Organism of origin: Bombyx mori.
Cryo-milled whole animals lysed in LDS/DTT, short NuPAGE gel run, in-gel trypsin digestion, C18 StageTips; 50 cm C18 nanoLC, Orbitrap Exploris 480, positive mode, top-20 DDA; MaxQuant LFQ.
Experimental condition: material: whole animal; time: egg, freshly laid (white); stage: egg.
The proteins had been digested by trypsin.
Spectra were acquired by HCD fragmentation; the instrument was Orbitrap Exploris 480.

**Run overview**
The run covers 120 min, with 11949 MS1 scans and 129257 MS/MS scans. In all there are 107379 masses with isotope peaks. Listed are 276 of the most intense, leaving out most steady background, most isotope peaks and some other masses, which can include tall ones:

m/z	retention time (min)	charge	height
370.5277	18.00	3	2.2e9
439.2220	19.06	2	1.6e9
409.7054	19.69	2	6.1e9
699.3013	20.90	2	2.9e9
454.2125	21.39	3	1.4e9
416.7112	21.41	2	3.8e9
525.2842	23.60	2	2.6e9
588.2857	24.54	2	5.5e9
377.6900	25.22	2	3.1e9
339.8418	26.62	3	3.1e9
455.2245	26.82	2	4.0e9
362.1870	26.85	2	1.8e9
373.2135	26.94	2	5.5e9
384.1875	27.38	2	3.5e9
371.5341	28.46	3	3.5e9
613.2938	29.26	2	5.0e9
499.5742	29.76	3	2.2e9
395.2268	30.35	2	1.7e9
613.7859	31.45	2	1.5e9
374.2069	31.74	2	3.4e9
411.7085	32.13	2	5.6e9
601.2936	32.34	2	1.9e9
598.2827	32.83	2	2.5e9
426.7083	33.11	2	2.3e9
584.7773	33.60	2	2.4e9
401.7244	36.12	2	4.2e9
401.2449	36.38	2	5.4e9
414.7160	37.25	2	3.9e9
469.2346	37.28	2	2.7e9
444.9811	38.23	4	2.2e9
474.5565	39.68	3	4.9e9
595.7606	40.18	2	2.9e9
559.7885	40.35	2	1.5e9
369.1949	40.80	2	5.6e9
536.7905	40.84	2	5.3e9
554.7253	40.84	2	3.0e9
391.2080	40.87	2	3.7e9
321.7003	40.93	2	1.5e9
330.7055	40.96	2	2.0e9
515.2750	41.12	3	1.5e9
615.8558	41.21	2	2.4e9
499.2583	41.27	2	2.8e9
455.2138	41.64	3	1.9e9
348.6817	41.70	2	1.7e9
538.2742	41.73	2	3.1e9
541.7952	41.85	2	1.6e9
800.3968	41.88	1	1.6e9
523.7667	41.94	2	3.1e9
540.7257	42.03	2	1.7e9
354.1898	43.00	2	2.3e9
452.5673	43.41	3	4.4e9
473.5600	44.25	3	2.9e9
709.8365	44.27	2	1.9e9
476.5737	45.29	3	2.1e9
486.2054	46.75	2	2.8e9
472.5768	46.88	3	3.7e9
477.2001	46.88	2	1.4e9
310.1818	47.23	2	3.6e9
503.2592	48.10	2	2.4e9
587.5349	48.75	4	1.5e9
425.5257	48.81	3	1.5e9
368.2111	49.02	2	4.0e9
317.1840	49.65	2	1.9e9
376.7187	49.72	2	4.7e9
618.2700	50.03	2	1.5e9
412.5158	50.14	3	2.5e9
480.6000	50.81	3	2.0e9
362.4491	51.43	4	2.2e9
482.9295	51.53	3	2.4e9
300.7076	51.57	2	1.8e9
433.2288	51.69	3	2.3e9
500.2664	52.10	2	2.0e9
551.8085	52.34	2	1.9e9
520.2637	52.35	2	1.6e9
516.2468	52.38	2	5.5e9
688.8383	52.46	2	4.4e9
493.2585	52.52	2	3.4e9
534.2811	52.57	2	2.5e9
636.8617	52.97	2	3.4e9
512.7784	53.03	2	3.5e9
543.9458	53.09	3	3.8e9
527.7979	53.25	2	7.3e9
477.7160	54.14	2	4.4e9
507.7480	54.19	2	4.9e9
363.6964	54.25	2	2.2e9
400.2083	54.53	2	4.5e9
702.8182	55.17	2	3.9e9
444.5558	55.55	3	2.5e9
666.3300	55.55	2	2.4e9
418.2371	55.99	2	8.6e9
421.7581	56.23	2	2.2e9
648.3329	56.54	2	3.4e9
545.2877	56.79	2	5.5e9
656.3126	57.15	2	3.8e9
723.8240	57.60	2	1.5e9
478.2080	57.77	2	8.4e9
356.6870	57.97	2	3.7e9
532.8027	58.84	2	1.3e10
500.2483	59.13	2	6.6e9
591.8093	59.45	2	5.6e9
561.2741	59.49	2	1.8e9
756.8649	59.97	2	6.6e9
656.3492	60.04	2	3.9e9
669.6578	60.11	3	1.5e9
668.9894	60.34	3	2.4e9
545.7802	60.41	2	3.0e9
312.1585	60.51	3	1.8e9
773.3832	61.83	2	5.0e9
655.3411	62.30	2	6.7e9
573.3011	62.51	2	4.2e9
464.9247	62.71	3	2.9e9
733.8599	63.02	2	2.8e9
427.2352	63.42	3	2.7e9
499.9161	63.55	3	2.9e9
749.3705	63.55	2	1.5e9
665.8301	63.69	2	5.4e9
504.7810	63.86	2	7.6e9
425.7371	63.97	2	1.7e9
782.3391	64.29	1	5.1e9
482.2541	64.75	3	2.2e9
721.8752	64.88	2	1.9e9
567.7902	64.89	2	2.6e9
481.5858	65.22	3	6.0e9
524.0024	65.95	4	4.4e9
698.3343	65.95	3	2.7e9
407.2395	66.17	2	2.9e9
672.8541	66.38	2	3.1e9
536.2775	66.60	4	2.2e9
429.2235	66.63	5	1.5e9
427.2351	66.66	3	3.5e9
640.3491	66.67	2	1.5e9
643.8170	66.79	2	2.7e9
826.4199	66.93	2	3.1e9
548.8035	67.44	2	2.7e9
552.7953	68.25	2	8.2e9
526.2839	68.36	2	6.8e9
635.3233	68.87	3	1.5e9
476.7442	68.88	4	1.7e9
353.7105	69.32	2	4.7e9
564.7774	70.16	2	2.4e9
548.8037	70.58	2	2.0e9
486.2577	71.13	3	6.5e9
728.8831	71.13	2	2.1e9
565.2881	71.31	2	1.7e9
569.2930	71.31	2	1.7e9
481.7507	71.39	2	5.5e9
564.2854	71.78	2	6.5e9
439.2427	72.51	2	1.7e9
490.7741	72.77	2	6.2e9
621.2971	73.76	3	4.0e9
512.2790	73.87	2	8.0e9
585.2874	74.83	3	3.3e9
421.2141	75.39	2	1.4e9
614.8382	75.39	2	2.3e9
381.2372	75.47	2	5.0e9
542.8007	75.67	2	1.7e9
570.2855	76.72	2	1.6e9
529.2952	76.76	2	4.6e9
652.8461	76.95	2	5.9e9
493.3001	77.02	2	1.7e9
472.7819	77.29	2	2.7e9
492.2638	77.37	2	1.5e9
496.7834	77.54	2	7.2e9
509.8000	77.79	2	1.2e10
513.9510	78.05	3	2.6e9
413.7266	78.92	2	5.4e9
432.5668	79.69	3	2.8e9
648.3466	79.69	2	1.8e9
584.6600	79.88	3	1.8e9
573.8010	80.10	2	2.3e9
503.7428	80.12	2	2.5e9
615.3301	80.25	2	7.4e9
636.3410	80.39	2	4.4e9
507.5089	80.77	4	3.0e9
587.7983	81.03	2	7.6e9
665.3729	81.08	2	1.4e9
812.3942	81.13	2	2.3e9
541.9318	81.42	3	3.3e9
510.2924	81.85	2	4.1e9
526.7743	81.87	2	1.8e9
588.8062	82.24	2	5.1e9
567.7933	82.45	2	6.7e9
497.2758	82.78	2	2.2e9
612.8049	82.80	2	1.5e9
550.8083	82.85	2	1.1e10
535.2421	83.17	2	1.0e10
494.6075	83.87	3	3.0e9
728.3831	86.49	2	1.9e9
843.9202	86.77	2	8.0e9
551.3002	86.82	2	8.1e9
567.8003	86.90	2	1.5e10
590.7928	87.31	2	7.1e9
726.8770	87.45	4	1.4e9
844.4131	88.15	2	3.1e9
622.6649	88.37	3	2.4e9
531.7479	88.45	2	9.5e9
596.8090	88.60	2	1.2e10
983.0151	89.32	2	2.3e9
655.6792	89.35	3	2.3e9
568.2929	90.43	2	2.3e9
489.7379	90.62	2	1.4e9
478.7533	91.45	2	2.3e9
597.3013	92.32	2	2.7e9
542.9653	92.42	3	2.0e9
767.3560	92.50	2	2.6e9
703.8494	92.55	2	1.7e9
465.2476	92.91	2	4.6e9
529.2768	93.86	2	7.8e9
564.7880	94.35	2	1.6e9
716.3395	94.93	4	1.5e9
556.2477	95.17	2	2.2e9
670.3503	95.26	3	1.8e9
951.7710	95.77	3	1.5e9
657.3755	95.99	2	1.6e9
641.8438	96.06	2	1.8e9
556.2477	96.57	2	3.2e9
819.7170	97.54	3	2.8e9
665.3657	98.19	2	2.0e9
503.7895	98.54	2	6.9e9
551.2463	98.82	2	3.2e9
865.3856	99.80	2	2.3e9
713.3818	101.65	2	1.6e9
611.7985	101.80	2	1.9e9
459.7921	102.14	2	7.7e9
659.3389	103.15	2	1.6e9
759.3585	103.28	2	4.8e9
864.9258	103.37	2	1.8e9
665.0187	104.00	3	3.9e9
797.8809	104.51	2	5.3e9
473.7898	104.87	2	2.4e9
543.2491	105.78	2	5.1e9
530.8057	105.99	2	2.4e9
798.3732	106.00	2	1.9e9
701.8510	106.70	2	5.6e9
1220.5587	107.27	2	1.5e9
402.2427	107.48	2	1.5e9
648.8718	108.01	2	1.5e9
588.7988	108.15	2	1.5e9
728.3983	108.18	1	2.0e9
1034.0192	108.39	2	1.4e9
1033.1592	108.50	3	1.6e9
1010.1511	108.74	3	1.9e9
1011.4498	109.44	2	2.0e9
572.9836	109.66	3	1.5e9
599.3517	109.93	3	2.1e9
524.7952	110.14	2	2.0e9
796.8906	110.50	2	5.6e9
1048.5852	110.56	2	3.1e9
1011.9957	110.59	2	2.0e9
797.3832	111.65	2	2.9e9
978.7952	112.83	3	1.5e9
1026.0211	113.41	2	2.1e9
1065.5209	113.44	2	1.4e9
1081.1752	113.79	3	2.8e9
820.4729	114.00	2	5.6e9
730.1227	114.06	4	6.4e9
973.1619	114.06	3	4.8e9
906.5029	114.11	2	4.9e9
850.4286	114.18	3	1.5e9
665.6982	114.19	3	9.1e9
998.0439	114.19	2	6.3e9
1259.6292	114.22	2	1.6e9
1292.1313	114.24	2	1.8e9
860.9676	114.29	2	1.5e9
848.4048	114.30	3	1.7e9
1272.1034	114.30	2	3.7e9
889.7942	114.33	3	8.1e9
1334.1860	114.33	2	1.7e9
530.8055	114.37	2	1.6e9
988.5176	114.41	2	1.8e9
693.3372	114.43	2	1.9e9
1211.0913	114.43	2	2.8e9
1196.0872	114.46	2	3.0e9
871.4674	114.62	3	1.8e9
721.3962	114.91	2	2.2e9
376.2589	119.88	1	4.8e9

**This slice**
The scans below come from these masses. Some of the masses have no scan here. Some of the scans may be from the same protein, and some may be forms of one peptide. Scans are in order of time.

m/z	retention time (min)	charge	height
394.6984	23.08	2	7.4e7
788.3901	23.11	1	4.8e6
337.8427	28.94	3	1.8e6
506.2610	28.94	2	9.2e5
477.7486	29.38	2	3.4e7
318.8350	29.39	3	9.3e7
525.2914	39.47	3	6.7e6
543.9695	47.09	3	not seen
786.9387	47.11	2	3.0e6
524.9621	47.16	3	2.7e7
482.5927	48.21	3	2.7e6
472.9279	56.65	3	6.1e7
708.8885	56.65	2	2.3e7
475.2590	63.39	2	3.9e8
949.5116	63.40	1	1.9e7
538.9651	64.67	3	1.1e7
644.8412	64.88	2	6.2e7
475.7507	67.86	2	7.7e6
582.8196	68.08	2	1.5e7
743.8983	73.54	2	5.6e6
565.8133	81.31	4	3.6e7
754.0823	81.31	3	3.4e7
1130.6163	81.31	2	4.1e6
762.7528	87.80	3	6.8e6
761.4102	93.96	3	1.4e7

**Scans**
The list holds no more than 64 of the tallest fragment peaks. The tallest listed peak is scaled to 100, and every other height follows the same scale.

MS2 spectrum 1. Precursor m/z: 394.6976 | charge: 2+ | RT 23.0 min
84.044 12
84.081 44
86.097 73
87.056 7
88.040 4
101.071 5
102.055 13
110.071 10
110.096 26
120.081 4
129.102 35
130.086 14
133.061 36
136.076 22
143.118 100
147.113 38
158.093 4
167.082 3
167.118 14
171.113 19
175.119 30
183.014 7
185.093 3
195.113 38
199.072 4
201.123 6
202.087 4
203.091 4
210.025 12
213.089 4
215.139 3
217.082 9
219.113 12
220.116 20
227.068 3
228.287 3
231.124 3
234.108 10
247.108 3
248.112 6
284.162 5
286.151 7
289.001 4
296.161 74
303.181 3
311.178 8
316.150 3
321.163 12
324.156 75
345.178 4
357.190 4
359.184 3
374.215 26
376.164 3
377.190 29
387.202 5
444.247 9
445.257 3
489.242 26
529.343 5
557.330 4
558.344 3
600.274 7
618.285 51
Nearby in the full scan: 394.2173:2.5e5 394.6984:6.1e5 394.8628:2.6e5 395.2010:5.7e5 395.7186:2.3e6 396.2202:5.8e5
Annotation: {"y1+": 175.119, "y2+": 303.181, "y3+": 374.215, "y4+": 489.242, "y5+": 618.285, "b2+": 171.113, "y1-NH3+": 158.093, "y2-NH3+": 286.151, "y3-NH3+": 357.190, "y5-H2O+": 600.274, "a2+": 143.118, "E-H2O immonium": 84.044, "L/I immonium": 86.097, "D immonium": 88.040, "Q immonium": 101.071, "E immonium": 102.055}
Peptide matches:
* GLEDAQR	90%
Source protein: 3DE-3beta-reductase (101735876, A0A1B2G267)

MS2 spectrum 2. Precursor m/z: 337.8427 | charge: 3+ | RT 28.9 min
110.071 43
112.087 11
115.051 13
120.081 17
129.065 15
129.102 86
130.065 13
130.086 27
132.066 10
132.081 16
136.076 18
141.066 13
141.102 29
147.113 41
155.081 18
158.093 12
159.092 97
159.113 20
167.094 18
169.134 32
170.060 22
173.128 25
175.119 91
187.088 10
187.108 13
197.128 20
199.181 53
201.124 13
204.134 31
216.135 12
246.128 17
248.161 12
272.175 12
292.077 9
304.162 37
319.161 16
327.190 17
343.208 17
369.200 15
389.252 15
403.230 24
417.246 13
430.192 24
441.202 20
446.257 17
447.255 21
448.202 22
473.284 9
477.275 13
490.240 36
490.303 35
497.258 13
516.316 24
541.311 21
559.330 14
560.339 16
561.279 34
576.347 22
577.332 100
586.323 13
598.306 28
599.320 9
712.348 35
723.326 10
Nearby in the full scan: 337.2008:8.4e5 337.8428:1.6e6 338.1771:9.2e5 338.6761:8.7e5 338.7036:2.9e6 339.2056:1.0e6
Annotation: {"y1+": 175.119, "y2+": 369.200, "y3+": 497.258, "y4+": 598.306, "y5+": 712.348, "y1-NH3+": 158.093, "y6-NH3++": 441.202, "a2+": 272.175, "H immonium": 110.071, "R-NH3 immonium": 112.087, "W immonium": 159.092}
Peptide matches:
* LWNTQH[Carbamidomethyl]R	90%
Source protein: 3DE-3beta-reductase (101735876, A0A1B2G267)

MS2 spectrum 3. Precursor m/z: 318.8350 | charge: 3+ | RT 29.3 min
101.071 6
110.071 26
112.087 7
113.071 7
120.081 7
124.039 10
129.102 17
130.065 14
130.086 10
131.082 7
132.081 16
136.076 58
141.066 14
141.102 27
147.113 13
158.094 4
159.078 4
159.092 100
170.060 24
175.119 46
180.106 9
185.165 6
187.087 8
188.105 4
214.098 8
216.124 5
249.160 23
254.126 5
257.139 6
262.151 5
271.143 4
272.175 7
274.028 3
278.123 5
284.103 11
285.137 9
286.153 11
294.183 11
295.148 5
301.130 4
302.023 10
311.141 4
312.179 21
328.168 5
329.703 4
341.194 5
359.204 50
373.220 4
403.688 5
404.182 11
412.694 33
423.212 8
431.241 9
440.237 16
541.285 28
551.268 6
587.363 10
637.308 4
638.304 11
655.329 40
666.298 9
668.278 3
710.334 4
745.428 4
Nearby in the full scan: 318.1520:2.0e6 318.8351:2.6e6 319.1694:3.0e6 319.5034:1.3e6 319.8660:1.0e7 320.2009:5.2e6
Against scan 2, the neutral mass is about 57.02 Da lighter. Recurring here: that scan's y1+. Moved by the same mass: scan 2's y2+ to 312.179, y3+ to 440.237, y4+ to 541.285, y5+ to 655.329.
Annotation: {"y1+": 175.119, "y2+": 312.179, "y3+": 440.237, "y4+": 541.285, "y4++": 271.143, "y5+": 655.329, "y5++": 328.168, "y1-NH3+": 158.094, "y3-NH3+": 423.212, "y5-NH3+": 638.304, "y6-NH3++": 412.694, "a2+": 272.175, "internal WN": 301.130, "Q immonium": 101.071, "H immonium": 110.071, "R-NH3 immonium": 112.087, "W immonium": 159.092}
Peptide matches:
* LWNTQHR	98%
Source protein: 3DE-3beta-reductase (101735876, A0A1B2G267)

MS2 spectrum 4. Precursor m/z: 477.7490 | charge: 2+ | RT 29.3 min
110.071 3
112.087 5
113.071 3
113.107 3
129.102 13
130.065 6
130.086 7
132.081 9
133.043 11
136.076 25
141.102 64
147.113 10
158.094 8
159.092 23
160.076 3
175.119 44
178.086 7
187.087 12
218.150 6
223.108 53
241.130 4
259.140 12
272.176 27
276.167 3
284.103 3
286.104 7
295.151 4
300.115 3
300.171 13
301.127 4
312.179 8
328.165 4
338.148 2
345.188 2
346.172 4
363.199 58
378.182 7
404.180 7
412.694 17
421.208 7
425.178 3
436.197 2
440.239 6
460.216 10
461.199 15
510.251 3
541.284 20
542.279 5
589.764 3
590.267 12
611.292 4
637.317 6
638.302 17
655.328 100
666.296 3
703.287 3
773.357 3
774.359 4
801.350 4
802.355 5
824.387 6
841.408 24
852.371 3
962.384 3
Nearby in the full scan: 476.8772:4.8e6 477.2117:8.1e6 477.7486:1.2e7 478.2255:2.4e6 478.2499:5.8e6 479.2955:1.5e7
The same neutral mass as scan 3, at another charge and at about the same time. Shared peaks include that scan's y1+, y2+, y3+, y4+, y5+ and y5++.
Annotation: {"y1+": 175.119, "y2+": 312.179, "y3+": 440.239, "y4+": 541.284, "y5+": 655.328, "y5++": 328.165, "y6+": 841.408, "y6++": 421.208, "b2+": 300.171, "y1-NH3+": 158.094, "y2-NH3+": 295.151, "y5-H2O+": 637.317, "y5-NH3+": 638.302, "y6-NH3+": 824.387, "y6-NH3++": 412.694, "a2+": 272.176, "H immonium": 110.071, "R-NH3 immonium": 112.087, "W immonium": 159.092}
Peptide matches:
* LWNTQHR	99%
Source protein: 3DE-3beta-reductase (101735876, A0A1B2G267)

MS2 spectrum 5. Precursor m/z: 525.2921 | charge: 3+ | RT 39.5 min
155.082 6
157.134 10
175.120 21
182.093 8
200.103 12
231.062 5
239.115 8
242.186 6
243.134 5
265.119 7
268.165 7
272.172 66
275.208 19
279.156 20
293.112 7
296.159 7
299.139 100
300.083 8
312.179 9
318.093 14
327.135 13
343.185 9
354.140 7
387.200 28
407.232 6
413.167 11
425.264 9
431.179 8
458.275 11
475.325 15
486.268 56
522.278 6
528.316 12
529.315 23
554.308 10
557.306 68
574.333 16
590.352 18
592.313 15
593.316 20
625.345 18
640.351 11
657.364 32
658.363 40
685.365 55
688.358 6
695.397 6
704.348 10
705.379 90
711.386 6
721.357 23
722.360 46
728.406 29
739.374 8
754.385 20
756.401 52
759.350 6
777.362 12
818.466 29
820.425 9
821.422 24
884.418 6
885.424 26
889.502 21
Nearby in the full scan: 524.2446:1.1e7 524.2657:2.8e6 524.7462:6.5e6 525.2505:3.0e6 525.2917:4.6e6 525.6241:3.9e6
Annotation: {"y2+": 275.208, "y4+": 475.325, "y5+": 590.352, "y6+": 705.379, "y7+": 818.466, "y8+": 889.502, "b3+": 387.200, "b4+": 486.268, "b5+": 557.306, "b5++": 279.156, "b6+": 685.365, "b6++": 343.185, "b7+": 756.401, "y6-NH3+": 688.358, "b7-NH3+": 739.374, "a4+": 458.275, "a7+": 728.406, "internal N[Deamidated]DS-H2O": 300.083, "internal N[Deamidated]DS": 318.093, "internal IN[Deamidated]DS": 431.179}
Peptide matches:
* RTEVAQAIN[Deamidated]DSLKK	99%
Source protein: 3DE-3beta-reductase (101735876, A0A1B2G267)

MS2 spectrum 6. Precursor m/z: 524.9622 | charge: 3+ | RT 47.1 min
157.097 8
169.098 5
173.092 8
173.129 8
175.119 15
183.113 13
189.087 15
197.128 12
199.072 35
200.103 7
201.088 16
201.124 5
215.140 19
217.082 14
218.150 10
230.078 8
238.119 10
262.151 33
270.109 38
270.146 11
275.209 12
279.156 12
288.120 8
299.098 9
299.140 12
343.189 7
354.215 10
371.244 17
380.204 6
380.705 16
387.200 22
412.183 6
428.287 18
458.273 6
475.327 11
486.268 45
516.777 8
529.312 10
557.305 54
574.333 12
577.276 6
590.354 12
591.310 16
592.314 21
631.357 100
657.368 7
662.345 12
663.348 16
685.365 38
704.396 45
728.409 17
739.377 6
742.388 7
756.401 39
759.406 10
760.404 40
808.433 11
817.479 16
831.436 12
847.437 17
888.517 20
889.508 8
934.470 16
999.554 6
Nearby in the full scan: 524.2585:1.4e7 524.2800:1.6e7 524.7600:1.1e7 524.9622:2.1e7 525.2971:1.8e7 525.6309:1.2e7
Relative to scan 5, this peptide measures about 0.99 Da lighter. The peaks in common include scan 5's b5+, b5++, b6+, b6++, b7+, y2+, y4+ and y5+. Shifted by that mass: that scan's y6+ to 704.396, y7+ to 817.479, y8+ to 888.517.
Annotation: {"y2+": 275.209, "y4+": 475.327, "y5+": 590.354, "y6+": 704.396, "y7+": 817.479, "y8+": 888.517, "b3+": 387.200, "b4+": 486.268, "b5+": 557.305, "b5++": 279.156, "b6+": 685.365, "b6++": 343.189, "b7+": 756.401, "y9-NH3+": 999.554, "b7-NH3+": 739.377, "a4+": 458.273, "a5+": 529.312, "a6+": 657.368, "a7+": 728.409}
Peptide matches:
* RTEVAQAINDSLKK	99%
Source protein: 3DE-3beta-reductase (101735876, A0A1B2G267)
Probable second peptide in the scan: NTAEPYPVR (2+, m/z 523.77): y1+ 175.119, y3+ 371.244, y5+ 631.357, y6+ 760.404, y7+ 831.436

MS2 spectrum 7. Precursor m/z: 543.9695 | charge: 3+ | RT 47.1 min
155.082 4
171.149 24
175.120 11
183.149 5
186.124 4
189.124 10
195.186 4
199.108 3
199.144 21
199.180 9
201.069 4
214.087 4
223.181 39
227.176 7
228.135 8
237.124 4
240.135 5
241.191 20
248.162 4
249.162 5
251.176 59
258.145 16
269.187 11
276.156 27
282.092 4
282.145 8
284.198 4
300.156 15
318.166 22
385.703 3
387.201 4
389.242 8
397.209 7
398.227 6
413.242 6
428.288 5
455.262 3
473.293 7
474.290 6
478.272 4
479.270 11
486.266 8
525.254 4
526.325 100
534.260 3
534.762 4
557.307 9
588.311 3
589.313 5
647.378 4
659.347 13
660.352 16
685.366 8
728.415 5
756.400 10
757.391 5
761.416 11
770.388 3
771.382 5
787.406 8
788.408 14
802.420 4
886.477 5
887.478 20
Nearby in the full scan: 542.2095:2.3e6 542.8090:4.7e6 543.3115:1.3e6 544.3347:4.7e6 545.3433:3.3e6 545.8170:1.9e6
Annotation: {"y5+": 647.378, "y6+": 761.416, "b3+": 387.201, "b4+": 486.266, "b5+": 557.307, "b6+": 685.366, "b7+": 756.400, "y3-NH3+": 428.288}
Peptide matches:
* RTEVAQAINDSLK[Carbamidomethyl]K	30%
Source protein: 3DE-3beta-reductase (101735876, A0A1B2G267), if the peptide is right

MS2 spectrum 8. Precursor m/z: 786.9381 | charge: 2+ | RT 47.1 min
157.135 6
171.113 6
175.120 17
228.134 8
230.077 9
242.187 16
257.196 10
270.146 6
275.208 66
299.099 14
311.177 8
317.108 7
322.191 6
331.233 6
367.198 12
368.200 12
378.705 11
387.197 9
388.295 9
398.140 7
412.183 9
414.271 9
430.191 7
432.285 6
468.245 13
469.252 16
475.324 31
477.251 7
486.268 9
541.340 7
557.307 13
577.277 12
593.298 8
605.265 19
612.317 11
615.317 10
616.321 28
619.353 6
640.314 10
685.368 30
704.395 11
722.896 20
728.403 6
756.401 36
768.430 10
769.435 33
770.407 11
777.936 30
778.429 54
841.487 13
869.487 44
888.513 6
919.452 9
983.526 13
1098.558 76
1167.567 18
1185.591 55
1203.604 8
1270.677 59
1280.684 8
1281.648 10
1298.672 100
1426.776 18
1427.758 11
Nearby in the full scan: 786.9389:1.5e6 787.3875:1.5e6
The same neutral mass as scan 6, in a different charge state and at about the same time. The peaks in common include that scan's b4+, b5+, b6+, b7+, y2+, y4+, y6+ and y8+.
Annotation: {"y2+": 275.208, "y3+": 388.295, "y4+": 475.324, "y6+": 704.395, "y8+": 888.513, "b3+": 387.197, "b4+": 486.268, "b5+": 557.307, "b6+": 685.368, "b7+": 756.401, "b7++": 378.705, "b8+": 869.487, "b9+": 983.526, "b10+": 1098.558, "b11+": 1185.591, "b11++": 593.298, "b12+": 1298.672, "b13+": 1426.776, "y2-H2O+": 257.196, "b11-H2O+": 1167.567, "b12-NH3+": 1281.648, "a7+": 728.403, "a8+": 841.487, "a12+": 1270.677, "p-H2O++": 777.936, "p-NH3++": 778.429, "internal VA": 171.113, "internal IN": 228.134, "internal ND": 230.077, "internal LK": 242.187, "internal NDS-H2O": 299.099, "internal NDS": 317.108, "internal INDS": 430.191}
Peptide matches:
* RTEVAQAINDSLKK	99%
Source protein: 3DE-3beta-reductase (101735876, A0A1B2G267)

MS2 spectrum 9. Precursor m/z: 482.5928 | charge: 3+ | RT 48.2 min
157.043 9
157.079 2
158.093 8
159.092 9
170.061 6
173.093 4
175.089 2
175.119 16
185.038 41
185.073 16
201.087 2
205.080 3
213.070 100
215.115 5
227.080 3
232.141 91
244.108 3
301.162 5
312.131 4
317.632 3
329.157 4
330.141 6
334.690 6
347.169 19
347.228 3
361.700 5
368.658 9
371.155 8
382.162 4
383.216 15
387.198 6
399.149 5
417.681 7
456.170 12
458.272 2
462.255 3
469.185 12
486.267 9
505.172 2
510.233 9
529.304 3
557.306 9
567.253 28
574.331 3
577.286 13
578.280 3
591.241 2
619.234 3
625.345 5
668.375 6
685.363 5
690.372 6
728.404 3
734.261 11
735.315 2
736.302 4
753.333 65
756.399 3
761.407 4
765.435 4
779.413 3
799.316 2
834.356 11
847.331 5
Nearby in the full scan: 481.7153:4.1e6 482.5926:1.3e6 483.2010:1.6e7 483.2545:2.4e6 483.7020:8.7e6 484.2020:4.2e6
Compared with scan 5, this peptide measures about 128.10 Da lighter. Shared peaks include that scan's b3+, b4+, b5+, b6+ and b7+. Moved by the same mass: scan 5's y4+ to 347.228 (y3+ here), y5+ to 462.255 (y4+ here), y6+ to 577.286 (y5+ here), y7+ to 690.372 (y6+ here), y8+ to 761.407 (y7+ here).
Annotation: {"y3+": 347.228, "y4+": 462.255, "y5+": 577.286, "y6+": 690.372, "y7+": 761.407, "b3+": 387.198, "b4+": 486.267, "b5+": 557.306, "b6+": 685.363, "b7+": 756.399, "a4+": 458.272, "a7+": 728.404}
Peptide matches:
* RTEVAQAIN[Deamidated]DSLK	90%
Source protein: 3DE-3beta-reductase (101735876, A0A1B2G267)

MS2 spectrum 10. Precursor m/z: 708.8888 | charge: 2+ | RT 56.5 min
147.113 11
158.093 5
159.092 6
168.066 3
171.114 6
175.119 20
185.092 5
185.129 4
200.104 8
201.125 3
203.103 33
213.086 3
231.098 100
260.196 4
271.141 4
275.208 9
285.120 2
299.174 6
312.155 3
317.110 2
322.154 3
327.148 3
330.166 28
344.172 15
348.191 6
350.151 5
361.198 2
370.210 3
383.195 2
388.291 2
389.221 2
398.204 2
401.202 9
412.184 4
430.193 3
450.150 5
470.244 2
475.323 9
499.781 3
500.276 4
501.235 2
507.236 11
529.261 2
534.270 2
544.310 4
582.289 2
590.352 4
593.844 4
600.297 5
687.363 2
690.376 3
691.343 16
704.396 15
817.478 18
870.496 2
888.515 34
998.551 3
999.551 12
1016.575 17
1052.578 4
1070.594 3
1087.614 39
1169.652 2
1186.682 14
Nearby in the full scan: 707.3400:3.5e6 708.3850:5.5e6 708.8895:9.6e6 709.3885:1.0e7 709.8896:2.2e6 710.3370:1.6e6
Relative to scan 8, the neutral mass is about 156.10 Da lighter. Recurring here: that scan's y2+, y3+, y4+, y6+ and y8+. Moved by the same mass: scan 8's b3+ to 231.098 (b2+ here), b4+ to 330.166 (b3+ here), b5+ to 401.202 (b4+ here), b6+ to 529.261 (b5+ here), b7+ to 600.297 (b6+ here).
Annotation: {"y1+": 147.113, "y2+": 275.208, "y3+": 388.291, "y4+": 475.323, "y5+": 590.352, "y6+": 704.396, "y7+": 817.478, "y8+": 888.515, "y9+": 1016.575, "y10+": 1087.614, "y10++": 544.310, "y11+": 1186.682, "y11++": 593.844, "b2+": 231.098, "b3+": 330.166, "b4+": 401.202, "b5+": 529.261, "b6+": 600.297, "y6-NH3+": 687.363, "y8-H2O+": 870.496, "y9-NH3+": 999.551, "y9-H2O++": 499.781, "y9-NH3++": 500.276, "y10-NH3+": 1070.594, "y11-NH3+": 1169.652, "b2-H2O+": 213.086, "b3-H2O+": 312.155, "b4-H2O+": 383.195, "b6-H2O+": 582.289, "a2+": 203.103, "internal VA": 171.114, "internal AI": 185.129, "internal AQ": 200.104, "internal SL": 201.125, "internal AQA": 271.141, "internal VAQ": 299.174, "internal NDS": 317.110, "internal VAQA": 370.210, "internal INDS": 430.193}
Peptide matches:
* TEVAQAINDSLKK	99%
Source protein: 3DE-3beta-reductase (101735876, A0A1B2G267)

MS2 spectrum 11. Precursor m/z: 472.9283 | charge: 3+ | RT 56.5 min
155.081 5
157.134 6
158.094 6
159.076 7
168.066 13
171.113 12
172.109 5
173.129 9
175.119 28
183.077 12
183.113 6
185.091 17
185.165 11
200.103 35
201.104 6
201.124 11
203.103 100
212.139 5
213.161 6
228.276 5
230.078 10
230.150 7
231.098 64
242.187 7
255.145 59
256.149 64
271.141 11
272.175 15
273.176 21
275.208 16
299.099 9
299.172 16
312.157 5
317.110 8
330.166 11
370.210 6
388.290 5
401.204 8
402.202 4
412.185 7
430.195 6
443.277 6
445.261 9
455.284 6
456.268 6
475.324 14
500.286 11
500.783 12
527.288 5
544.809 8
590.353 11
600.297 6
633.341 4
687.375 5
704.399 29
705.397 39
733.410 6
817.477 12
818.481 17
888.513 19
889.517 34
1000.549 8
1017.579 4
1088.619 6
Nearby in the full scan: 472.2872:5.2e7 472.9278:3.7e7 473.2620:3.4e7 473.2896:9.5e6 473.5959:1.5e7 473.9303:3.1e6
Same neutral mass as scan 10, at another charge and at about the same time. The peaks in common include that scan's b6+, y2+, y3+, y4+, y5+, y6+, y7+ and y8+.
Annotation: {"y2+": 275.208, "y3+": 388.290, "y4+": 475.324, "y5+": 590.353, "y6+": 704.399, "y7+": 817.477, "y8+": 888.513, "b2+": 231.098, "b3+": 330.166, "b4+": 401.204, "b6+": 600.297, "y6-NH3+": 687.375, "b3-H2O+": 312.157, "a2+": 203.103, "internal AQA": 271.141, "internal NDS-H2O": 299.099, "internal VAQ": 299.172, "internal NDS": 317.110, "internal VAQA": 370.210, "internal INDS": 430.195}
Peptide matches:
* TEVAQAINDSLKK	99%
Source protein: 3DE-3beta-reductase (101735876, A0A1B2G267)

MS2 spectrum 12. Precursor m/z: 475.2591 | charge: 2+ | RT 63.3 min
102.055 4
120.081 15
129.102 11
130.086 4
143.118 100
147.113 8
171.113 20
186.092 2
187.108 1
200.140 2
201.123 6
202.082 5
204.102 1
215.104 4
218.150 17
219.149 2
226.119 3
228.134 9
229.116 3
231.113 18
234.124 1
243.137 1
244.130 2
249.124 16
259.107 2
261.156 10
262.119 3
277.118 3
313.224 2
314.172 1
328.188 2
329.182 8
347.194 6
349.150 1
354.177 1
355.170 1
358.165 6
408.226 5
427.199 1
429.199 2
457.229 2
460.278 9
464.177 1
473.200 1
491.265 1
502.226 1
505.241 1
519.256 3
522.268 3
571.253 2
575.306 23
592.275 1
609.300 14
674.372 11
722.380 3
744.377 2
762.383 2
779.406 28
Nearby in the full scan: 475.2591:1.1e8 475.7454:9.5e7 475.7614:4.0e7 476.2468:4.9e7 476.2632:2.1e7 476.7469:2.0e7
Annotation: {"y1+": 147.113, "y2+": 261.156, "y3+": 408.226, "y4+": 522.268, "y5+": 609.300, "y6+": 722.380, "y7+": 779.406, "b2+": 171.113, "b3+": 228.134, "y1-H2O+": 129.102, "y1-NH3+": 130.086, "y2-NH3+": 244.130, "y4-NH3+": 505.241, "y5-NH3+": 592.275, "y7-NH3+": 762.383, "a2+": 143.118, "a3+": 200.140, "internal LS": 201.123, "internal SN": 202.082, "internal NF-CO": 234.124, "internal NF": 262.119, "internal SNF": 349.150, "F immonium": 120.081}
Peptide matches:
* GIGLSNFNK	99%
Source protein: 3DE-3beta-reductase (101735876, A0A1B2G267)
Probable second peptide in the scan: EFVDIEAK (2+, m/z 475.75): y2+ 218.150, b2+ 277.118, y3+ 347.194, y4+ 460.278, y5+ 575.306, y6+ 674.372

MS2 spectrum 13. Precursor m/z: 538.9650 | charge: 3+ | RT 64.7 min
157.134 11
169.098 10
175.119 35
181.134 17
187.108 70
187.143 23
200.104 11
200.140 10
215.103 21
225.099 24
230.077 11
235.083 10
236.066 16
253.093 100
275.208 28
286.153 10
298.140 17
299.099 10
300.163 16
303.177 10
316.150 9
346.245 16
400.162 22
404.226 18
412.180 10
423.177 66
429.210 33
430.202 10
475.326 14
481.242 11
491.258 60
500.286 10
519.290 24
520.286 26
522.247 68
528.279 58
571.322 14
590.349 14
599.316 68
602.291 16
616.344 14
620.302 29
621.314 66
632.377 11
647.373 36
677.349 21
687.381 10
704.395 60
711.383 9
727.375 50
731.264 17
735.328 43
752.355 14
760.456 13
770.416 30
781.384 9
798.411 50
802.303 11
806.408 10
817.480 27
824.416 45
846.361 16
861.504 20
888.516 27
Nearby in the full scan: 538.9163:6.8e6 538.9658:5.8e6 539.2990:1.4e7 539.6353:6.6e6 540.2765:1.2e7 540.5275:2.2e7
Against scan 6, the neutral mass is about 42.01 Da heavier. Shared peaks include scan 6's y2+, y4+, y5+, y6+, y7+ and y8+. Shifted by that mass: scan 6's b3+ to 429.210, b4+ to 528.279, b5+ to 599.316, b6+ to 727.375, b7+ to 798.411.
Annotation: {"y2+": 275.208, "y4+": 475.326, "y5+": 590.349, "y6+": 704.395, "y7+": 817.480, "y8+": 888.516, "b3+": 429.210, "b4+": 528.279, "b5+": 599.316, "b6+": 727.375, "b7+": 798.411, "b3-NH3+": 412.180, "b7-NH3+": 781.384, "a4+": 500.286, "a5+": 571.322, "a7+": 770.416, "internal DSL-H2O": 298.140, "internal DSL": 316.150}
Peptide matches:
* [Acetyl]-RTEVAQAINDSLKK	55%
Source protein: 3DE-3beta-reductase (101735876, A0A1B2G267), if the peptide is right

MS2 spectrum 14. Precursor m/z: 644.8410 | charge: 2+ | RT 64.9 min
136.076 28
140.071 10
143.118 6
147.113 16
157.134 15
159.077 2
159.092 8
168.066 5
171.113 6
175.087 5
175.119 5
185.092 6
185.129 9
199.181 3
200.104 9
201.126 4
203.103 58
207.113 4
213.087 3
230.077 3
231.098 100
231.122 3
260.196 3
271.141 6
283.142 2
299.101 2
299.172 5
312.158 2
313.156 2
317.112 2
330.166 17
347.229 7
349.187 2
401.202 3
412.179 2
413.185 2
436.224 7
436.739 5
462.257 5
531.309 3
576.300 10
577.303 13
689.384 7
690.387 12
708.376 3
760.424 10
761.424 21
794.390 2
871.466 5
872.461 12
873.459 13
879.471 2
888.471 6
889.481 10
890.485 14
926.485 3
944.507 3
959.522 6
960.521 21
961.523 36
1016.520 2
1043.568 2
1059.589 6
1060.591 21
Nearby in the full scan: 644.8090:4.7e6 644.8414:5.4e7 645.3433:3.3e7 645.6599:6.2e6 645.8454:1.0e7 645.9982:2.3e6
Relative to scan 10, the neutral mass is about 128.10 Da lighter. The peaks in common include that scan's b2+, b3+, b4+ and y1+. Shifted by that mass: that scan's y3+ to 260.196 (y2+ here), y4+ to 347.229 (y3+ here), y5+ to 462.257 (y4+ here), y6+ to 576.300 (y5+ here), y7+ to 689.384 (y6+ here).
Annotation: {"y1+": 147.113, "y2+": 260.196, "y3+": 347.229, "y4+": 462.257, "y5+": 576.300, "y6+": 689.384, "y7+": 760.424, "y9+": 959.522, "b2+": 231.098, "b3+": 330.166, "b4+": 401.202, "b2-H2O+": 213.087, "b3-H2O+": 312.158, "a2+": 203.103, "internal VA-CO": 143.118, "internal AI-CO": 157.134, "internal VA": 171.113, "internal AI": 185.129, "internal AQ": 200.104, "internal SL": 201.126, "internal ND": 230.077, "internal AQA": 271.141, "internal NDS-H2O": 299.101, "internal VAQ": 299.172, "internal NDS": 317.112}
Peptide matches:
* TEVAQAINDSLK	99%
Source protein: 3DE-3beta-reductase (101735876, A0A1B2G267)

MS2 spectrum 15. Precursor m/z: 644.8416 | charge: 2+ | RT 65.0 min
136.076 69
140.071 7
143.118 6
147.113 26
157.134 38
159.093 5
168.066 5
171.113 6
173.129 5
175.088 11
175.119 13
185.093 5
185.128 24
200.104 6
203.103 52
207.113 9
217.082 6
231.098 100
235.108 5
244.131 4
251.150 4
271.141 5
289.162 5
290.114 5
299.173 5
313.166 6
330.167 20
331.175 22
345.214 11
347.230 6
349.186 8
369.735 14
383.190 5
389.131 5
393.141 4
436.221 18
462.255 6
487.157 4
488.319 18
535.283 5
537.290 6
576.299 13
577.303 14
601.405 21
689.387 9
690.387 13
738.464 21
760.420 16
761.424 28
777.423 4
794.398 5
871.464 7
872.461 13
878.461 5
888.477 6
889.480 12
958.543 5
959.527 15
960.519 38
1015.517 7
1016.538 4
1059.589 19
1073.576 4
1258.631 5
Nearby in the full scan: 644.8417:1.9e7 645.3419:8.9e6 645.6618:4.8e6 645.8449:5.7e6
The same precursor as scan 14 and at about the same time. Shared peaks include that scan's b3+, y1+, y3+, y4+, y5+, y6+, y7+ and y9+.
Annotation: {"y1+": 147.113, "y3+": 347.230, "y4+": 462.255, "y5+": 576.299, "y6+": 689.387, "y7+": 760.420, "y8+": 888.477, "y9+": 959.527, "b2+": 231.098, "b3+": 330.167, "y8-NH3+": 871.464, "b4-H2O+": 383.190, "a2+": 203.103, "internal AQA": 271.141, "internal VAQ": 299.173}
Peptide matches:
* TEVAQAINDSLK	99%
Source protein: 3DE-3beta-reductase (101735876, A0A1B2G267)

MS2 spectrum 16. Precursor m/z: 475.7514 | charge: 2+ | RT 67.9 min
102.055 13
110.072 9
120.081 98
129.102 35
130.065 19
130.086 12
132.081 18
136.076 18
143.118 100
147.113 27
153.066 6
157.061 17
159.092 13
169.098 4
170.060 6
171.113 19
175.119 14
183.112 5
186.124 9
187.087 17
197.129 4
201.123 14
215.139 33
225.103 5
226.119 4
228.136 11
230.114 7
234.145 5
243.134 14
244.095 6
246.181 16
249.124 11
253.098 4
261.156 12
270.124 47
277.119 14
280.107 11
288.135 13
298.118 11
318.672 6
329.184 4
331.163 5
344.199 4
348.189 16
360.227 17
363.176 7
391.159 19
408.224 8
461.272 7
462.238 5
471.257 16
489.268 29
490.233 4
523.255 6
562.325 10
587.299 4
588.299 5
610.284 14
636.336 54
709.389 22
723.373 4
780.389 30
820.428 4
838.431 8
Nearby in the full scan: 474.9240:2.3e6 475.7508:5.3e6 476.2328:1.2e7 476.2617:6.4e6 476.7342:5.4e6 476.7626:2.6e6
Against scan 12, this peptide measures about 0.98 Da heavier. The peaks in common include scan 12's b2+, b3+, y1+, y2+ and y3+. Shifted by that mass: that scan's y4+ to 523.255, y5+ to 610.284, y6+ to 723.373, y7+ to 780.389.
Annotation: {"y1+": 147.113, "y2+": 261.156, "y3+": 408.224, "y4+": 523.255, "y5+": 610.284, "y6+": 723.373, "y7+": 780.389, "b2+": 171.113, "b3+": 228.136, "y1-H2O+": 129.102, "y1-NH3+": 130.086, "a2+": 143.118, "F immonium": 120.081}
Peptide matches:
* GIGLSN[Deamidated]FNK	99%
Source protein: 3DE-3beta-reductase (101735876, A0A1B2G267)

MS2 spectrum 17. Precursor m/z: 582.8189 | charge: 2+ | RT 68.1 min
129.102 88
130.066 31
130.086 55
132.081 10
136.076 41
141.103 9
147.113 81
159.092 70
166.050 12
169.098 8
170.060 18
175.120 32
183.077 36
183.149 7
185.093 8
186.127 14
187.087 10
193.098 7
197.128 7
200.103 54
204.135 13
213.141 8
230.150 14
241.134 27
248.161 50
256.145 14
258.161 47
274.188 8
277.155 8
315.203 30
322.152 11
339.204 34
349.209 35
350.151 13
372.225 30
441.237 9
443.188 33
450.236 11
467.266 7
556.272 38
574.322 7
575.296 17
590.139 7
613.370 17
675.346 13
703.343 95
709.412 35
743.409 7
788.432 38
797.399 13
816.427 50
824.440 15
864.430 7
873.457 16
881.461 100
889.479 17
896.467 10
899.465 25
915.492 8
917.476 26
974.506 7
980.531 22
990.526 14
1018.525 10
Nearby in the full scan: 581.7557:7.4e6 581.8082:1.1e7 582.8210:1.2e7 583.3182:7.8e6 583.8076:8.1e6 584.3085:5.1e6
Annotation: {"y1+": 147.113, "y2+": 248.161, "y3+": 349.209, "b3+": 443.188, "b4+": 556.272, "b5+": 703.343, "b6+": 816.427, "b7+": 917.476, "b8+": 1018.525, "y1-H2O+": 129.102, "y1-NH3+": 130.086, "y2-H2O+": 230.150, "b7-H2O+": 899.465, "b7-H2O++": 450.236, "a5+": 675.346, "a6+": 788.432, "a7+": 889.479, "a8+": 990.526}
Peptide matches:
* [Acetyl]-REDIFITTK	90%
Source protein: 3DE-3beta-reductase (101735876, A0A1B2G267)

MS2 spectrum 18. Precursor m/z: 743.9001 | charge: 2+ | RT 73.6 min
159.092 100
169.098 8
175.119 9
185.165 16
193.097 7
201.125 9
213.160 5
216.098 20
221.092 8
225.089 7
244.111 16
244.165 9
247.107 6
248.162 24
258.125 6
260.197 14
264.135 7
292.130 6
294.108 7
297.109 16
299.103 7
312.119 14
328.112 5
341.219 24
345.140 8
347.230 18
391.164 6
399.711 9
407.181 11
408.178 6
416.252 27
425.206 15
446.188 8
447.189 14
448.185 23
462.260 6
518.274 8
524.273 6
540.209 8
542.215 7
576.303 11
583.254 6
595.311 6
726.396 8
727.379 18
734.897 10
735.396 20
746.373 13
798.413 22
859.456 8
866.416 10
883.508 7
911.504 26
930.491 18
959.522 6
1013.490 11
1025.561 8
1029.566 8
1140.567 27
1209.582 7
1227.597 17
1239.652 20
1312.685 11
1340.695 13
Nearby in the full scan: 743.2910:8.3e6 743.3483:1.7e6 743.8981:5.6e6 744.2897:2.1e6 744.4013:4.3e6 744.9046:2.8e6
Annotation: {"y2+": 260.197, "y3+": 347.230, "y4+": 462.260, "y5+": 576.303, "y9+": 959.522, "b6+": 727.379, "b7+": 798.413, "b7++": 399.711, "b8+": 911.504, "b9+": 1025.561, "b10+": 1140.567, "b11+": 1227.597, "b12+": 1340.695, "b11-H2O+": 1209.582, "a8+": 883.508, "a12+": 1312.685, "p-H2O++": 734.897, "p-NH3++": 735.396}
Peptide matches:
* [Acetyl]-RTEVAQAINDSLK	40%
Source protein: 3DE-3beta-reductase (101735876, A0A1B2G267), if the peptide is right

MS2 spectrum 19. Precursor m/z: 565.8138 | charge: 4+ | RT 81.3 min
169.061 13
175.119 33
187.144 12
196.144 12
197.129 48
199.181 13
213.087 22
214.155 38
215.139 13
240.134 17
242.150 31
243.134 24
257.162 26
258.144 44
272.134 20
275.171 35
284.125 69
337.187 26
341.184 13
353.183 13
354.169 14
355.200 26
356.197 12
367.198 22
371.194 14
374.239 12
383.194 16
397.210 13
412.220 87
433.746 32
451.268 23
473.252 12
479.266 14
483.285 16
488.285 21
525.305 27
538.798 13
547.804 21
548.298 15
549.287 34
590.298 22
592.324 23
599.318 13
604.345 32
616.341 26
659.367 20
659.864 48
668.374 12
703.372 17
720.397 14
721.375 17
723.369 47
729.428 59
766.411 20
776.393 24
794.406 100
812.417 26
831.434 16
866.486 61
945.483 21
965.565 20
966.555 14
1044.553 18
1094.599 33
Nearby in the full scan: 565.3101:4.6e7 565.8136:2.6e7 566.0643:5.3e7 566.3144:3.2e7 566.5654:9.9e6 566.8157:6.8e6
Annotation: {"y2+": 275.171, "y3+": 374.239, "y4+": 488.285, "y5+": 616.341, "y6+": 729.428, "y7+": 866.486, "y7++": 433.746, "y8++": 483.285, "y9+": 1094.599, "y9++": 547.804, "y10++": 604.345, "y11++": 668.374, "b7++": 371.194, "b8+": 812.417, "b14++": 766.411, "y2-H2O+": 257.162, "y2-NH3+": 258.144, "y5-NH3+": 599.318, "y9-H2O++": 538.798, "y11-H2O++": 659.367, "y11-NH3++": 659.864, "b2-H2O+": 169.061, "b4-H2O+": 383.194, "b7-H2O+": 723.369, "b8-H2O+": 794.406, "internal TI-CO": 187.144, "internal TI-H2O": 197.129, "internal PD": 213.087, "internal IQ-CO": 214.155, "internal TI": 215.139, "internal IQ": 242.150, "internal IE": 243.134, "internal PDA": 284.125, "internal KPD": 341.184, "internal PDAI": 397.210, "internal KPDA": 412.220, "internal IEVH": 479.266}
Peptide matches:
* EGTIKPDAIQIEVHLQNVQK	99%
Source protein: 3DE-3beta-reductase (101735876, A0A1B2G267)

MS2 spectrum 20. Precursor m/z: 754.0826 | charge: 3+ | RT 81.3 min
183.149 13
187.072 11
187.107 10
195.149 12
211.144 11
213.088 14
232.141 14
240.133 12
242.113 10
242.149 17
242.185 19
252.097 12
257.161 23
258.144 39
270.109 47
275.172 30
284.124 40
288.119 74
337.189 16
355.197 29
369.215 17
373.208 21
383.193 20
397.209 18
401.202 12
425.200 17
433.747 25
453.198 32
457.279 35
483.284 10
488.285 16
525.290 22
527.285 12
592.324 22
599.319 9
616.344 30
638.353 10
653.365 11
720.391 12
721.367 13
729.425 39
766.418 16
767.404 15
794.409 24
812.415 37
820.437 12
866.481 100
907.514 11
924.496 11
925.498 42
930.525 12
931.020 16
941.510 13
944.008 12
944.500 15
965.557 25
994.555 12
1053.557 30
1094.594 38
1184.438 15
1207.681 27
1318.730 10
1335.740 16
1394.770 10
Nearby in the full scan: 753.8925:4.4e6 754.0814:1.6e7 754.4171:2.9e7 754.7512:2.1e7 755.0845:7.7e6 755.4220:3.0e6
Same neutral mass as scan 19, in a different charge state and at about the same time. Recurring here: scan 19's y2+, y4+, y5+, y6+, y7+, y7++, y8++ and y9+.
Annotation: {"y2+": 275.172, "y4+": 488.285, "y5+": 616.344, "y6+": 729.425, "y7+": 866.481, "y7++": 433.747, "y8+": 965.557, "y8++": 483.284, "y9+": 1094.594, "y10+": 1207.681, "y11+": 1335.740, "y16++": 930.525, "b2+": 187.072, "b3+": 288.119, "b4+": 401.202, "b8+": 812.415, "b9+": 925.498, "b10+": 1053.557, "b10++": 527.285, "b13+": 1394.770, "b14++": 766.418, "b17++": 944.008, "y2-H2O+": 257.161, "y2-NH3+": 258.144, "y5-NH3+": 599.319, "y11-NH3+": 1318.730, "b3-H2O+": 270.109, "b4-H2O+": 383.193, "b8-H2O+": 794.409, "a4+": 373.208, "internal PD": 213.088, "internal IQ": 242.149, "internal IK": 242.185, "internal PDA": 284.124, "internal PDAI": 397.209, "internal PDAIQI": 638.353, "y16++ iso1": 931.020}
Peptide matches:
* EGTIKPDAIQIEVHLQNVQK	99%
Source protein: 3DE-3beta-reductase (101735876, A0A1B2G267)

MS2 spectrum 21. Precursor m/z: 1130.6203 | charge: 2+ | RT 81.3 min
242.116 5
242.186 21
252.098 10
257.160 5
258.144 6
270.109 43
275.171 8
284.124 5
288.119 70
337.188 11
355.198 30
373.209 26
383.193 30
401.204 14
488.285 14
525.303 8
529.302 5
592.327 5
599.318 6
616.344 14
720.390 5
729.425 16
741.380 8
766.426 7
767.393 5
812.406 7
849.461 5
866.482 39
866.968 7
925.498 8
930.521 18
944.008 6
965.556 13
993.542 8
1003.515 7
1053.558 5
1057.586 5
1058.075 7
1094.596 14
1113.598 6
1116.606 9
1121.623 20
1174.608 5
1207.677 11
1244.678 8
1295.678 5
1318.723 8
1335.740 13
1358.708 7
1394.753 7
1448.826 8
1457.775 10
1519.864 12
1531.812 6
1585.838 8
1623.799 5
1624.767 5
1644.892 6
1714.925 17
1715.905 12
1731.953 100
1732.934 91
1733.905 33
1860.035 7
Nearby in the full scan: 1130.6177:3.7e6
Same neutral mass as scan 19, at another charge and at about the same time. Recurring here: scan 19's b8+, y2+, y4+, y5+, y6+, y7+ and y9+.
Annotation: {"y2+": 275.171, "y4+": 488.285, "y5+": 616.344, "y6+": 729.425, "y7+": 866.482, "y8+": 965.556, "y9+": 1094.596, "y10+": 1207.677, "y11+": 1335.740, "y12+": 1448.826, "y13+": 1519.864, "y15+": 1731.953, "y16+": 1860.035, "y16++": 930.521, "b3+": 288.119, "b4+": 401.204, "b5+": 529.302, "b7+": 741.380, "b8+": 812.406, "b9+": 925.498, "b10+": 1053.558, "b12+": 1295.678, "b13+": 1394.753, "b14+": 1531.812, "b15+": 1644.892, "b17++": 944.008, "b18++": 993.542, "y2-H2O+": 257.160, "y2-NH3+": 258.144, "y5-NH3+": 599.318, "y7-NH3+": 849.461, "y11-NH3+": 1318.723, "y15-NH3+": 1714.925, "b3-H2O+": 270.109, "b4-H2O+": 383.193, "a4+": 373.209, "p-H2O++": 1121.623, "internal IK": 242.186, "internal PDA": 284.124}
Peptide matches:
* EGTIKPDAIQIEVHLQNVQK	99%
Source protein: 3DE-3beta-reductase (101735876, A0A1B2G267)

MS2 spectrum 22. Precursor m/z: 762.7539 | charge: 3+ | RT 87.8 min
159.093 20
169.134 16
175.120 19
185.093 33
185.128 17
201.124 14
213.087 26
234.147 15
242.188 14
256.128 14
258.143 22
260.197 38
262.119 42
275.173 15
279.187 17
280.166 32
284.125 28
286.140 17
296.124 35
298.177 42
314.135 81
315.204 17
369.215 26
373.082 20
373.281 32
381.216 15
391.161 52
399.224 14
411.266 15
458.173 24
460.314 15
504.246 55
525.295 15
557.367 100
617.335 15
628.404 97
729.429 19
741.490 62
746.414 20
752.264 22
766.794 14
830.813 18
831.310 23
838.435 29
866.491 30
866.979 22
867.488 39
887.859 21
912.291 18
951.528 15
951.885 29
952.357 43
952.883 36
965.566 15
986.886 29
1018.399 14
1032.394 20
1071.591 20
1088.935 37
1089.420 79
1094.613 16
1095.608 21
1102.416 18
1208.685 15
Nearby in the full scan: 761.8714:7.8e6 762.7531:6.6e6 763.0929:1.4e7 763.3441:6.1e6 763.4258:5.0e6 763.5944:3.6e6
Annotation: {"y2+": 275.173, "y6+": 729.429, "y7+": 866.491, "y8+": 965.566, "y9+": 1094.613, "b2+": 213.087, "b3+": 314.135, "b8+": 838.435, "b9+": 951.528, "y2-NH3+": 258.143, "b3-H2O+": 296.124, "a2+": 185.093, "a3+": 286.140, "y9+ iso1": 1095.608}
Peptide matches:
* [Delta:H(2)C(2)]-EGTIKPDAIQIEVHLQNVQK	40%
Source protein: 3DE-3beta-reductase (101735876, A0A1B2G267), if the peptide is right

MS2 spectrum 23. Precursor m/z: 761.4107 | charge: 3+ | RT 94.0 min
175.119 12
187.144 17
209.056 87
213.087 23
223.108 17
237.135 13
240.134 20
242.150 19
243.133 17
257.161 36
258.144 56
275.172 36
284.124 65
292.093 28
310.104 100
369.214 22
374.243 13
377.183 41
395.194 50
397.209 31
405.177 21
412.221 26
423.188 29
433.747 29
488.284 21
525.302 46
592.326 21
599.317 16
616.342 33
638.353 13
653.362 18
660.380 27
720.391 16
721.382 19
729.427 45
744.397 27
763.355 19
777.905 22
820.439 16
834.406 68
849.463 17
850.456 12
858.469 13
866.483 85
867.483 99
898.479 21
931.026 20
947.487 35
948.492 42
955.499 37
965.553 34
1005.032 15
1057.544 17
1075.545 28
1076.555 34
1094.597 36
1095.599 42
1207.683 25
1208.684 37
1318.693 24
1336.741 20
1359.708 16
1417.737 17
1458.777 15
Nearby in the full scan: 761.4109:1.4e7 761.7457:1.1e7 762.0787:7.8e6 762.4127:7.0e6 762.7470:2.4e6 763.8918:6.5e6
Compared with scan 19, this peptide measures about 21.98 Da heavier. Recurring here: scan 19's y2+, y3+, y4+, y5+, y6+, y7+, y7++ and y9+. Moved by the same mass: that scan's b8+ to 834.406.
Annotation: {"y2+": 275.172, "y3+": 374.243, "y4+": 488.284, "y5+": 616.342, "y6+": 729.427, "y7+": 866.483, "y7++": 433.747, "y8+": 965.553, "y9+": 1094.597, "y10+": 1207.683, "b2+": 209.056, "b3+": 310.104, "b4+": 423.188, "b7+": 763.355, "b8+": 834.406, "b9+": 947.487, "b10+": 1075.545, "y2-H2O+": 257.161, "y2-NH3+": 258.144, "y5-NH3+": 599.317, "y7-NH3+": 849.463, "y11-NH3+": 1318.693, "b3-H2O+": 292.093, "b4-H2O+": 405.177, "b10-H2O+": 1057.544, "a4+": 395.194, "internal PD": 213.087, "internal VH": 237.135, "internal IQ": 242.150, "internal IE": 243.133, "internal PDA": 284.124, "internal PDAI": 397.209, "internal KPDA": 412.221, "internal PDAIQI": 638.353, "b9+ iso1": 948.492, "b10+ iso1": 1076.555, "y9+ iso1": 1095.599}
Peptide matches:
* EGTIKPDAIQIEVHLQNVQK with a sodium ion in place of a proton (+21.982 Da) (unlocalised)	90%
Source protein: 3DE-3beta-reductase (101735876, A0A1B2G267)

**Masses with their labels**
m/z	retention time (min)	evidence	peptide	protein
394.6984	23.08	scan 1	GLEDAQR	3DE-3beta-reductase (A0A1B2G267)
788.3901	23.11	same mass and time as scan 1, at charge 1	GLEDAQR	3DE-3beta-reductase (A0A1B2G267)
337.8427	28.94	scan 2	LWNTQH[Carbamidomethyl]R	3DE-3beta-reductase (A0A1B2G267)
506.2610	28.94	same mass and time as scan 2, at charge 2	LWNTQH[Carbamidomethyl]R	3DE-3beta-reductase (A0A1B2G267)
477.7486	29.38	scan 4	LWNTQHR	3DE-3beta-reductase (A0A1B2G267)
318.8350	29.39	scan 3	LWNTQHR	3DE-3beta-reductase (A0A1B2G267)
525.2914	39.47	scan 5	RTEVAQAIN[Deamidated]DSLKK	3DE-3beta-reductase (A0A1B2G267)
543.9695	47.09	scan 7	RTEVAQAINDSLK[Carbamidomethyl]K (only a guess)	3DE-3beta-reductase (A0A1B2G267), if the peptide is right
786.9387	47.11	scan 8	RTEVAQAINDSLKK	3DE-3beta-reductase (A0A1B2G267)
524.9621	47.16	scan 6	RTEVAQAINDSLKK	3DE-3beta-reductase (A0A1B2G267)
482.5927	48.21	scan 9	RTEVAQAIN[Deamidated]DSLK	3DE-3beta-reductase (A0A1B2G267)
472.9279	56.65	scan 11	TEVAQAINDSLKK	3DE-3beta-reductase (A0A1B2G267)
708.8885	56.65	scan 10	TEVAQAINDSLKK	3DE-3beta-reductase (A0A1B2G267)
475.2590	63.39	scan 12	GIGLSNFNK	3DE-3beta-reductase (A0A1B2G267)
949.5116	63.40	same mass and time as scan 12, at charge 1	GIGLSNFNK	3DE-3beta-reductase (A0A1B2G267)
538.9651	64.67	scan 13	[Acetyl]-RTEVAQAINDSLKK (uncertain)	3DE-3beta-reductase (A0A1B2G267), if the peptide is right
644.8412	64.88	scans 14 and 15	TEVAQAINDSLK	3DE-3beta-reductase (A0A1B2G267)
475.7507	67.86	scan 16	GIGLSN[Deamidated]FNK	3DE-3beta-reductase (A0A1B2G267)
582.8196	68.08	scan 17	[Acetyl]-REDIFITTK	3DE-3beta-reductase (A0A1B2G267)
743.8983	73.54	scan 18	[Acetyl]-RTEVAQAINDSLK (only a guess)	3DE-3beta-reductase (A0A1B2G267), if the peptide is right
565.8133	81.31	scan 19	EGTIKPDAIQIEVHLQNVQK	3DE-3beta-reductase (A0A1B2G267)
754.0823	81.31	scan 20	EGTIKPDAIQIEVHLQNVQK	3DE-3beta-reductase (A0A1B2G267)
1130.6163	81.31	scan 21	EGTIKPDAIQIEVHLQNVQK	3DE-3beta-reductase (A0A1B2G267)
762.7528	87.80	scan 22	[Delta:H(2)C(2)]-EGTIKPDAIQIEVHLQNVQK (only a guess)	3DE-3beta-reductase (A0A1B2G267), if the peptide is right
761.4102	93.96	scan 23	EGTIKPDAIQIEVHLQNVQK + a sodium ion in place of a proton (+21.982 Da) (site open)	3DE-3beta-reductase (A0A1B2G267)

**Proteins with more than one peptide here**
- Scans 1, 2, 3, 4, 5, 6, 8, 9, 10, 11, 12, 14, 15, 16, 17, 19, 20, 21 and 23: 9 peptides of 3DE-3beta-reductase (101735876, A0A1B2G267). These scans cover residues 100-129, 163-169, 175-183 and 192-211 of its 343 residues. Scans 7, 13, 18 and 22 may belong here too.